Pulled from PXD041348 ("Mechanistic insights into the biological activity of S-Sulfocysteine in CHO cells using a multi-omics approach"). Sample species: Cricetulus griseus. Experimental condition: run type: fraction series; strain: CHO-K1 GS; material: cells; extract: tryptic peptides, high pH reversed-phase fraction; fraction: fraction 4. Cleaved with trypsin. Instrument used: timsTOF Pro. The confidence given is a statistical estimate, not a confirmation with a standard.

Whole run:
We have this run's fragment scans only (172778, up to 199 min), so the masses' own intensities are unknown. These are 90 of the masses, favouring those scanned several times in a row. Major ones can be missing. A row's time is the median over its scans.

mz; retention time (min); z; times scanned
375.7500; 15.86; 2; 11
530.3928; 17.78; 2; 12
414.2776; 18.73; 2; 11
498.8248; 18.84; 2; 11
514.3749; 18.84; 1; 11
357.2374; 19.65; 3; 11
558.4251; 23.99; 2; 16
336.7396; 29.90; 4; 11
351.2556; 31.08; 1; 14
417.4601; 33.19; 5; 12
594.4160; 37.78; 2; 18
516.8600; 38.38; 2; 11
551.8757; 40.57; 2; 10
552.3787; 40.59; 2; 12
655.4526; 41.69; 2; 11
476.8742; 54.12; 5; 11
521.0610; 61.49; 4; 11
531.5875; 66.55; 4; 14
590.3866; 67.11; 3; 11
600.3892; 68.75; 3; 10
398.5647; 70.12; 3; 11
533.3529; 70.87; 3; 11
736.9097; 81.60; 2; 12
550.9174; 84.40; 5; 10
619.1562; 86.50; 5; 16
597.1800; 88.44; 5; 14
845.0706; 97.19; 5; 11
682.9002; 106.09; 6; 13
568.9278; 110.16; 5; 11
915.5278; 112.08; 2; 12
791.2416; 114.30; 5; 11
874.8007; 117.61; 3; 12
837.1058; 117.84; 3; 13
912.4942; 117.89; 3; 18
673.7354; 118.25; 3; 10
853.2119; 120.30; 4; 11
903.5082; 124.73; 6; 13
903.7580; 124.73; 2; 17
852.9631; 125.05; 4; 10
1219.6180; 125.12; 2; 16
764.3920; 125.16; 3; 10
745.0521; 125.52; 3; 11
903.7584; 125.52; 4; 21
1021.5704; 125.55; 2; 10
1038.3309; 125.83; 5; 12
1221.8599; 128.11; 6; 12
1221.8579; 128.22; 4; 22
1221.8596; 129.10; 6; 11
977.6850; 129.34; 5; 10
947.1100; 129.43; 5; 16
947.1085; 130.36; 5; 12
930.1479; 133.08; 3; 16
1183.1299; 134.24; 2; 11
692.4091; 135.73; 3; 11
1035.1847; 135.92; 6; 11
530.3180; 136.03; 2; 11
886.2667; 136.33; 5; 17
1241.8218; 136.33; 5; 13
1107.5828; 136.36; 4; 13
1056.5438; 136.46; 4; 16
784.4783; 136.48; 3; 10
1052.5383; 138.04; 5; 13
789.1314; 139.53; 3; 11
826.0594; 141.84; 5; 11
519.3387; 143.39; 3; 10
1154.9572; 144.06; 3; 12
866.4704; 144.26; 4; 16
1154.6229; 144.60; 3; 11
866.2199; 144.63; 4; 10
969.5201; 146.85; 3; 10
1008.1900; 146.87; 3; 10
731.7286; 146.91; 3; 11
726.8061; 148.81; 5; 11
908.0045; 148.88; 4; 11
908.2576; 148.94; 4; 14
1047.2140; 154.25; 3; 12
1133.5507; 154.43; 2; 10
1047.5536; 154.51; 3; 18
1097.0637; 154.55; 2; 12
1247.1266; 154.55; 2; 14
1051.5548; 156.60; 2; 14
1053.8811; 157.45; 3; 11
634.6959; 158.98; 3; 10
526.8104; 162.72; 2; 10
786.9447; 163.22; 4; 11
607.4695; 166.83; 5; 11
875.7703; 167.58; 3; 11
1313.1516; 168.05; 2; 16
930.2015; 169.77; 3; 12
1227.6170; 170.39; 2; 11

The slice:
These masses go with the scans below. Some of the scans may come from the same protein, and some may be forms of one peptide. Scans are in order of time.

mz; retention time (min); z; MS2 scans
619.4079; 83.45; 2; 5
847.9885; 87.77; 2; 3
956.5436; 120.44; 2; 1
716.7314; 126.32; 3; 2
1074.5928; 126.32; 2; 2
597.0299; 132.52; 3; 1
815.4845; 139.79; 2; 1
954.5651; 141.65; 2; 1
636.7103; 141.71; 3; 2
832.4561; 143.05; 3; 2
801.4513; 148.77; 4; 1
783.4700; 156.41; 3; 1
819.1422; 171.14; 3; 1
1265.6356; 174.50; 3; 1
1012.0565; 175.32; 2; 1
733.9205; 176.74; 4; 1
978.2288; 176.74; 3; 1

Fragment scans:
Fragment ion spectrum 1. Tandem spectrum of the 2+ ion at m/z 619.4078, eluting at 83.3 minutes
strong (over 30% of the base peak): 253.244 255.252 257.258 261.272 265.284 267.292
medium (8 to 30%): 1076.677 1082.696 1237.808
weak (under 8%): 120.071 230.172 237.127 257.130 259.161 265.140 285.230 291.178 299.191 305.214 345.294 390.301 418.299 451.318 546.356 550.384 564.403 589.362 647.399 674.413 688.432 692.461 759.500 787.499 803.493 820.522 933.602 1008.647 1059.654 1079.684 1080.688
Assignments: 451.318 [y1]; 564.403 [y2]; 692.461 [y4]; 820.522 [y6]; 418.299 [b1]; 546.356 [b3]; 674.413 [b5]; 787.499 [b6]; 803.493 [y6-NH3]; 390.301 [a1]; 759.500 [a6]; 1237.808 [prec]; 305.214 [tag ion]
Candidate: [TMTpro]-LGAGALK[TMTpro]
Confidence: possible, 60%
Alternative assignments: [TMTpro]-GLAGALK[TMTpro], unlikely, 10%
Two adjacent residues could be the other way round.

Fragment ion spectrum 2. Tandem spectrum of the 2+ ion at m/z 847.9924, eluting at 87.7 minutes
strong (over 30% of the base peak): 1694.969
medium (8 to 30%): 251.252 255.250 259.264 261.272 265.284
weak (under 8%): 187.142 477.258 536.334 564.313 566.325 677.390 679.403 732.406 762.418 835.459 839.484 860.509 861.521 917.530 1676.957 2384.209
Assignments: 860.509 [y6]; 917.530 [y7]; 564.313 [b3]; 677.390 [b4]; 835.459 [b6]; 1694.969 [prec]
Candidate: [TMTpro]-GAMLTGPPGTGK[TMTpro]
Confidence: probable, 90%
From: AFG3-like protein 1 (H671_3g8729, A0A061IEV7)

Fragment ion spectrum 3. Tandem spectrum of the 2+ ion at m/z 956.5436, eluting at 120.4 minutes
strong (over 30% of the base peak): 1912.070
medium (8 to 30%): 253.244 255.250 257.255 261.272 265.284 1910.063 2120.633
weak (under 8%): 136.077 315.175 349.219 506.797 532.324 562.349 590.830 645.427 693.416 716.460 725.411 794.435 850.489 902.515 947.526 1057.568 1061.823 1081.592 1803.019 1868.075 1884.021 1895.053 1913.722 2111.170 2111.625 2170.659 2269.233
Assignments: 693.416 [y3]; 645.427 [b3]; 716.460 [b4]; 562.349 [y2-NH3]; 947.526 [prec-H2O^2]; 1912.070 [prec]
Candidate: [TMTpro]-NILAWTTDNQK[TMTpro]
Confidence: probable, 90%
From: Alpha-galactosidase (Gla, A0A8C2QMJ7)

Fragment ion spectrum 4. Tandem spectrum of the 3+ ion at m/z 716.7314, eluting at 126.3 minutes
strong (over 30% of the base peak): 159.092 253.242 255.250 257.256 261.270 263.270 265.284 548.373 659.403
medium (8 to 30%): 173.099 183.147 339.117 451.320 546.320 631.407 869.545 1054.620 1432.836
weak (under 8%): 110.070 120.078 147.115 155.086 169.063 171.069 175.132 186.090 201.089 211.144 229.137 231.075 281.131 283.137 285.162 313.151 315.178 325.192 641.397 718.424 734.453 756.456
Assignments: 451.320 [y1]; 548.373 [y2]; 734.453 [y3]; 546.320 [b3]; 659.403 [b4]; 756.456 [b5]; 869.545 [b6]; 1054.620 [b8]; 641.397 [b4-H2O]; 631.407 [a4]; 159.092 [imm. W]
Candidate: [TMTpro]-PGSLPLNAEAC[Carbamidomethyl]WPK[TMTpro]
Confidence: confident, 99%
From: Hydroxymethylglutaryl-CoA synthase, cytoplasmic (HMGCS1, P13704)

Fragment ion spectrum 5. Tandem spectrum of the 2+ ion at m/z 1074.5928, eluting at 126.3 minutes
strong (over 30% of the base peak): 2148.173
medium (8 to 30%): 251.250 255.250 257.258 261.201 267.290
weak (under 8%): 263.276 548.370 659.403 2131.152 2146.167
Assignments: 548.370 [y2]; 659.403 [b4]; 2148.173 [prec]
Candidate: [TMTpro]-PGSLPLNAEAC[Carbamidomethyl]WPK[TMTpro]
Confidence: possible, 60%
From: Hydroxymethylglutaryl-CoA synthase, cytoplasmic (HMGCS1, P13704), if the peptide is right

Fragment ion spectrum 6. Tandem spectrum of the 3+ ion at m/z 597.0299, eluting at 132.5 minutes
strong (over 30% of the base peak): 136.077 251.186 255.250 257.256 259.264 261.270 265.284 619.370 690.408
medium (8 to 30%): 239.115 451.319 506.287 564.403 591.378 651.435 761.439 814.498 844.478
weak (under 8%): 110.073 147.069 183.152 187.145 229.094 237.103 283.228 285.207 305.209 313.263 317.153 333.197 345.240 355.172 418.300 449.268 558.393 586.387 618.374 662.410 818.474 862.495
Assignments: 451.319 [y1]; 564.403 [y2]; 651.435 [y3]; 814.498 [y4]; 449.268 [b2]; 506.287 [b3]; 619.370 [b4]; 690.408 [b5]; 761.439 [b6]; 862.495 [b7]; 844.478 [b7-H2O]; 591.378 [a4]; 662.410 [a5]; 136.077 [imm. Y]
Candidate: [TMTpro]-GSGLAATLYSLK[TMTpro]
Confidence: confident, 99%
From: Hydroxymethylglutaryl-CoA synthase, cytoplasmic (HMGCS1, P13704)

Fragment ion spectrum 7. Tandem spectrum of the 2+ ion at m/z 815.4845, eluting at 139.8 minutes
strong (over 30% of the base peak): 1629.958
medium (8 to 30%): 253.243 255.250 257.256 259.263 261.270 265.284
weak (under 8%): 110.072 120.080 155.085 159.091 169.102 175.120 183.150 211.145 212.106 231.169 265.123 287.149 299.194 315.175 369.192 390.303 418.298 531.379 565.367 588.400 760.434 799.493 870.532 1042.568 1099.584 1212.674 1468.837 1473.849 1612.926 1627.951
Assignments: 175.120 [y1]; 760.434 [y6]; 1042.568 [y9]; 1099.584 [y10]; 1212.674 [y11]; 418.298 [b1]; 531.379 [b2]; 588.400 [b3]; 799.493 [b5]; 870.532 [b6]; 390.303 [a1]; 1629.958 [prec]; 120.080 [imm. F]
Candidate: [TMTpro]-LIGPNAPLIFDR
Confidence: probable, 90%
From: Hydroxymethylglutaryl-CoA synthase, cytoplasmic (HMGCS1, P13704)

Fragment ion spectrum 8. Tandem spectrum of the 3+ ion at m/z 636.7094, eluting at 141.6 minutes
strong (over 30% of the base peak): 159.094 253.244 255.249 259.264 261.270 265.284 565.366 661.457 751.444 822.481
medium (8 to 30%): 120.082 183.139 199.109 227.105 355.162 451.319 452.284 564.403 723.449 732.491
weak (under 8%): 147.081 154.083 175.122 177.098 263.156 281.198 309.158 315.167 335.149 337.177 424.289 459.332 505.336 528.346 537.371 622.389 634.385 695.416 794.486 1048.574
Assignments: 451.319 [y1]; 564.403 [y2]; 661.457 [y3]; 732.491 [y4]; 452.284 [b1]; 565.366 [b2]; 751.444 [b3]; 822.481 [b4]; 1048.574 [b6]; 424.289 [a1]; 537.371 [a2]; 723.449 [a3]; 794.486 [a4]; 355.162 [int PEQ]; 120.082 [imm. F]; 159.094 [imm. W]
Candidate: [TMTpro]-FLWAPEQAPLK[TMTpro]
Confidence: confident, 99%
From: Destrin (Dstn, G3GVX2)

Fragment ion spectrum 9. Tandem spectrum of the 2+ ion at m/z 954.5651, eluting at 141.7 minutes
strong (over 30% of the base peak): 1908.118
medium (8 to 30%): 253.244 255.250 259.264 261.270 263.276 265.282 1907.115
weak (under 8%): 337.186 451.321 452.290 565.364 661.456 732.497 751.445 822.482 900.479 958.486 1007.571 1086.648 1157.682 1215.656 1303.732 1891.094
Same neutral mass as scan 8, at another charge and at about the same time. Recurring here: that scan's b2, b3, b4, y1, y3 and y4.
Assignments: 451.321 [y1]; 661.456 [y3]; 732.497 [y4]; 1086.648 [y7]; 1157.682 [y8]; 565.364 [b2]; 751.445 [b3]; 822.482 [b4]; 1908.118 [prec]
Candidate: [TMTpro]-FLWAPEQAPLK[TMTpro]
Confidence: probable, 90%
From: Destrin (Dstn, G3GVX2)

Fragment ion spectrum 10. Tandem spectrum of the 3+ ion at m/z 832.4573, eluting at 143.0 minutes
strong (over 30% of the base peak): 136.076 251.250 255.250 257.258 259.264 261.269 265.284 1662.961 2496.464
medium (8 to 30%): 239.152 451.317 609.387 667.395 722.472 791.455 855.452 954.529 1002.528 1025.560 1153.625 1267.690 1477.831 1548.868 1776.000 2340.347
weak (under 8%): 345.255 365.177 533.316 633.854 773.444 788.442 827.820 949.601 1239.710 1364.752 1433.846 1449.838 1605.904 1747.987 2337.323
Assignments: 451.317 [y1]; 667.395 [y3]; 855.452 [y5]; 1002.528 [y6]; 791.455 [b5]; 954.529 [b6]; 1025.560 [b7]; 1153.625 [b8]; 773.444 [b5-H2O]; 136.076 [imm. Y]
Candidate: [TMTpro]-VTQSAYAQIVQFGMSEK[TMTpro]
Confidence: confident, 99%
From: AFG3-like protein 1 (H671_3g8729, A0A061IEV7)

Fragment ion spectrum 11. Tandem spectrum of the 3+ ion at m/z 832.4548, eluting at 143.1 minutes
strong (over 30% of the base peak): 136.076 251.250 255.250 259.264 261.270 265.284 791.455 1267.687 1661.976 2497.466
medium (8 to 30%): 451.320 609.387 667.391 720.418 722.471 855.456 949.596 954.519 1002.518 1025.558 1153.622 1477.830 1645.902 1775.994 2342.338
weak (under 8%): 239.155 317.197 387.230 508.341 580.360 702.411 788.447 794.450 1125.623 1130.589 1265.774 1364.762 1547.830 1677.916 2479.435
The same precursor as scan 10 and at about the same time. Shared peaks include scan 10's b5, b6, b7, b8, y1, y3, y5 and y6.
Assignments: 451.320 [y1]; 580.360 [y2]; 667.391 [y3]; 855.456 [y5]; 1002.518 [y6]; 1130.589 [y7]; 720.418 [b4]; 791.455 [b5]; 954.519 [b6]; 1025.558 [b7]; 1153.622 [b8]; 702.411 [b4-H2O]; 1125.623 [a8]; 136.076 [imm. Y]
Candidate: [TMTpro]-VTQSAYAQIVQFGMSEK[TMTpro]
Confidence: confident, 99%
From: AFG3-like protein 1 (H671_3g8729, A0A061IEV7)

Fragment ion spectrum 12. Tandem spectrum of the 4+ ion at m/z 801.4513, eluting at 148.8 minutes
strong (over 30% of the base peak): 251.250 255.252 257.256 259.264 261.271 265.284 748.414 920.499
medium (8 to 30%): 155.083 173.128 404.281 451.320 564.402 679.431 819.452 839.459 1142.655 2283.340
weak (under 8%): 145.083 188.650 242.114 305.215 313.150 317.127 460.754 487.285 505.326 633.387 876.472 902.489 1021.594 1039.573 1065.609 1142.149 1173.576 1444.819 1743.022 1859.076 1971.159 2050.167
Assignments: 451.320 [y1]; 564.402 [y2]; 679.431 [y3]; 839.459 [y4]; 1039.573 [y6]; 1743.022 [y10]; 1971.159 [y12]; 1021.594 [y13^2]; 1142.149 [y16^2]; 404.281 [b1]; 505.326 [b2]; 633.387 [b3]; 748.414 [b4]; 819.452 [b5]; 920.499 [b6]; 902.489 [b6-H2O]; 242.114 [int PGS]; 313.150 [int PGSA]; 305.215 [tag ion]; 1142.655 [y16^2 iso1]
Candidate: [TMTpro]-VTQDATPGSALDK[TMTpro]VTASLC[Carbamidomethyl]DLK[TMTpro]
Confidence: confident, 99%
From: Hydroxymethylglutaryl-CoA synthase, cytoplasmic (HMGCS1, P13704)

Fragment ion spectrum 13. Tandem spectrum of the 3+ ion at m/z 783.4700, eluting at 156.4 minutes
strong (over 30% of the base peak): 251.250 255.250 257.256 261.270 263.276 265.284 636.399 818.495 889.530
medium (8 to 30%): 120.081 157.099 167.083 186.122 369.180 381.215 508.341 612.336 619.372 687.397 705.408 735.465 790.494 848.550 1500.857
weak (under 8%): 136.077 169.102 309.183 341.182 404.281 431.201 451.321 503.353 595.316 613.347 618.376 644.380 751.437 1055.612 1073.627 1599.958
Assignments: 451.321 [y1]; 508.341 [y2]; 636.399 [y3]; 735.465 [y4]; 848.550 [y5]; 404.281 [b1]; 503.353 [b2]; 618.376 [b3]; 705.408 [b4]; 818.495 [b5]; 889.530 [b6]; 1073.627 [b8]; 1500.857 [b12]; 619.372 [y3-NH3]; 687.397 [b4-H2O]; 1055.612 [b8-H2O]; 790.494 [a5]; 612.336 [int PSITNV]
Candidate: [TMTpro]-VVDSLAPSITNVLVQGK[TMTpro]
Confidence: confident, 99%
From: Phosphorylase b kinase regulatory subunit (Phkb, A0A9J7FND9)

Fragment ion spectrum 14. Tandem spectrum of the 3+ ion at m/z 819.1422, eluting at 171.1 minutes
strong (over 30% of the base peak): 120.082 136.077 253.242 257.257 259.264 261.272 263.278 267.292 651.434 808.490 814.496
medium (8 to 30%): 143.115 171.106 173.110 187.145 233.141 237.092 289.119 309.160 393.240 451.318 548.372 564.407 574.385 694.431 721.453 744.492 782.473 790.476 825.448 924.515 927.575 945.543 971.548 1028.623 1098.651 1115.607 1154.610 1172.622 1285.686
Against scan 6, this peptide measures about 666.34 Da heavier. The peaks in common include that scan's y1, y2, y3 and y4. Shifted by that mass: that scan's b2 to 1115.607 (b8 here), b3 to 1172.622 (b9 here).
Assignments: 451.318 [y1]; 564.407 [y2]; 651.434 [y3]; 814.496 [y4]; 927.575 [y5]; 1028.623 [y6]; 574.385 [b3]; 721.453 [b4]; 808.490 [b5]; 971.548 [b6]; 1115.607 [b8]; 1172.622 [b9]; 790.476 [b5-H2O]; 1154.610 [b9-H2O]; 120.082 [imm. F]; 136.077 [imm. Y]
Candidate: [TMTpro]-IGVFSYGSGLAATLYSLK[TMTpro]
Confidence: confident, 99%
From: Hydroxymethylglutaryl-CoA synthase, cytoplasmic (HMGCS1, P13704)

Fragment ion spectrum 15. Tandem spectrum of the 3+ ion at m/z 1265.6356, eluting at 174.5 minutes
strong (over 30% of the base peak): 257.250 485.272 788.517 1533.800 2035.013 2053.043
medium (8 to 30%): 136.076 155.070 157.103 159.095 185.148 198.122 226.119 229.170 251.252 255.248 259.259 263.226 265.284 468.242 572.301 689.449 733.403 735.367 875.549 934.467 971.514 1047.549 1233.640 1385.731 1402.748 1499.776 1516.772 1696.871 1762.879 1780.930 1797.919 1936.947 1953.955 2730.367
Assignments: 485.272 [y4]; 572.301 [y5]; 735.367 [y6]; 934.467 [y8]; 1047.549 [y9]; 1233.640 [y11]; 689.449 [b4]; 788.517 [b5]; 875.549 [b6]; 1402.748 [b11]; 1533.800 [b12]; 1696.871 [b13]; 1797.919 [b14]; 468.242 [y4-NH3]; 1385.731 [b11-NH3]; 1516.772 [b12-NH3]; 1953.955 [b16-H2O]; 2053.043 [b17-H2O]; 2730.367 [b24-H2O]; 198.122 [int PQ-CO]; 226.119 [int PQ]; 136.076 [imm. Y]
Candidate: [TMTpro]-ASLLVSNQNGNMYTSSVYGSLASVLAQYSPQQL
Confidence: probable, 90%
From: Hydroxymethylglutaryl-CoA synthase, cytoplasmic (HMGCS1, P13704)

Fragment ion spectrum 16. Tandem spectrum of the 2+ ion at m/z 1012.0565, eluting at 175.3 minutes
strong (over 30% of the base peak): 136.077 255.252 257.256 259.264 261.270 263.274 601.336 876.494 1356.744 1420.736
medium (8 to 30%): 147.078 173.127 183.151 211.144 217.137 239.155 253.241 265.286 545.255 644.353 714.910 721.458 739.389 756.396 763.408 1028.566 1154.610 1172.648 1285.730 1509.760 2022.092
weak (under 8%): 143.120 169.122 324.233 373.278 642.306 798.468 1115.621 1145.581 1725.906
Relative to scan 14, the neutral mass is about 432.31 Da lighter. Recurring here: that scan's b4, b8 and b9.
Assignments: 721.458 [b4]; 1028.566 [b7]; 1115.621 [b8]; 1172.648 [b9]; 1285.730 [b10]; 1356.744 [b11]; 1154.610 [b9-H2O]; 136.077 [imm. Y]
Candidate: [TMTpro]-IGVFSYGSGLAATLYSL
Confidence: possible, 60%
From: Hydroxymethylglutaryl-CoA synthase, cytoplasmic (HMGCS1, P13704), if the peptide is right

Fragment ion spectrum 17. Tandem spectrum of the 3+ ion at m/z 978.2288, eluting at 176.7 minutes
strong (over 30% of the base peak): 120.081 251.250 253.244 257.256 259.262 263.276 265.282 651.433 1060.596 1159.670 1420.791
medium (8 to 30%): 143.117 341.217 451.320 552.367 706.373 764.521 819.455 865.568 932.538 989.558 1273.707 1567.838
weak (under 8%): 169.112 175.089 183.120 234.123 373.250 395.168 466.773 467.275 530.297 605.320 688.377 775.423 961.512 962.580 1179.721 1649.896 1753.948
Assignments: 451.320 [y1]; 552.367 [y2]; 651.433 [y3]; 764.521 [y4]; 865.568 [y5]; 1179.721 [y8]; 605.320 [b3]; 706.373 [b4]; 819.455 [b5]; 932.538 [b6]; 989.558 [b7]; 1060.596 [b8]; 1159.670 [b9]; 1273.707 [b10]; 1420.791 [b11]; 1567.838 [b12]; 1753.948 [b14]; 962.580 [y6-NH3]; 1649.896 [b13-NH3]; 341.217 [int LGAV]; 120.081 [imm. F]
Candidate: [TMTpro]-NGETLLGAVNFFVSSINTLVTK[TMTpro]
Confidence: confident, 99%
From: ADP-ribosylation factor interacting protein 2 (Arfip2, G3IDF4)

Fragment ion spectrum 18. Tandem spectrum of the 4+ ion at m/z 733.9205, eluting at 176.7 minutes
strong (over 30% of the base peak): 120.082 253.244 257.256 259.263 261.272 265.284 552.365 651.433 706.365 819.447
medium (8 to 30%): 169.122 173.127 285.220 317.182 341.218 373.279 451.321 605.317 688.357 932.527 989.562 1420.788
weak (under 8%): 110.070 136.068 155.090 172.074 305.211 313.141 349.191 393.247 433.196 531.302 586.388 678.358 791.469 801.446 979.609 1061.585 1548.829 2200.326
The same neutral mass as scan 17, in a different charge state and at about the same time. Recurring here: scan 17's b4, b5, b6, b7, b11, y1, y2 and y3.
Assignments: 451.321 [y1]; 552.365 [y2]; 651.433 [y3]; 979.609 [y6]; 605.317 [b3]; 706.365 [b4]; 819.447 [b5]; 932.527 [b6]; 989.562 [b7]; 1420.788 [b11]; 688.357 [b4-H2O]; 801.446 [b5-H2O]; 341.218 [int LGAV]; 120.082 [imm. F]; 305.211 [tag ion]
Candidate: [TMTpro]-NGETLLGAVNFFVSSINTLVTK[TMTpro]
Confidence: probable, 90%
From: ADP-ribosylation factor interacting protein 2 (Arfip2, G3IDF4)

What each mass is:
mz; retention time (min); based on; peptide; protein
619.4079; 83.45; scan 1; [TMTpro]-LGAGALK[TMTpro] (uncertain); -
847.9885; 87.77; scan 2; [TMTpro]-GAMLTGPPGTGK[TMTpro]; AFG3-like protein 1 (A0A061IEV7)
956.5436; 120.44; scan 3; [TMTpro]-NILAWTTDNQK[TMTpro]; Gla
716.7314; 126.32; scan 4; [TMTpro]-PGSLPLNAEAC[Carbamidomethyl]WPK[TMTpro]; HMGCS1
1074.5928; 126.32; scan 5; [TMTpro]-PGSLPLNAEAC[Carbamidomethyl]WPK[TMTpro] (uncertain); HMGCS1, if the peptide is right
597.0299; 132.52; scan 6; [TMTpro]-GSGLAATLYSLK[TMTpro]; HMGCS1
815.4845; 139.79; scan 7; [TMTpro]-LIGPNAPLIFDR; HMGCS1
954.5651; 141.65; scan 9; [TMTpro]-FLWAPEQAPLK[TMTpro]; Dstn
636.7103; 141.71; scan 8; [TMTpro]-FLWAPEQAPLK[TMTpro]; Dstn
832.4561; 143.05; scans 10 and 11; [TMTpro]-VTQSAYAQIVQFGMSEK[TMTpro]; AFG3-like protein 1 (A0A061IEV7)
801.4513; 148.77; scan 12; [TMTpro]-VTQDATPGSALDK[TMTpro]VTASLC[Carbamidomethyl]DLK[TMTpro]; HMGCS1
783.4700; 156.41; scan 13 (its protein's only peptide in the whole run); [TMTpro]-VVDSLAPSITNVLVQGK[TMTpro]; Phkb (rests on one peptide)
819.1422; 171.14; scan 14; [TMTpro]-IGVFSYGSGLAATLYSLK[TMTpro]; HMGCS1
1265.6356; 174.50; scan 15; [TMTpro]-ASLLVSNQNGNMYTSSVYGSLASVLAQYSPQQL; HMGCS1
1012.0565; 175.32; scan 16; [TMTpro]-IGVFSYGSGLAATLYSL (uncertain); HMGCS1, if the peptide is right
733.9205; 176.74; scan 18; [TMTpro]-NGETLLGAVNFFVSSINTLVTK[TMTpro]; Arfip2
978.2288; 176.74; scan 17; [TMTpro]-NGETLLGAVNFFVSSINTLVTK[TMTpro]; Arfip2

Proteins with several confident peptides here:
- Scans 2, 10 and 11: 2 peptides of AFG3-like protein 1 (H671_3g8729, A0A061IEV7). These scans cover residues 335-346 and 650-666 of its 794 residues.
- Scans 4, 6, 7, 12, 14 and 15: 6 peptides of Hydroxymethylglutaryl-CoA synthase, cytoplasmic (HMGCS1, P13704). These scans cover residues 2-15, 180-191, 333-365 and 370-409 of its 520 residues. Scans 5 and 16 may belong here too.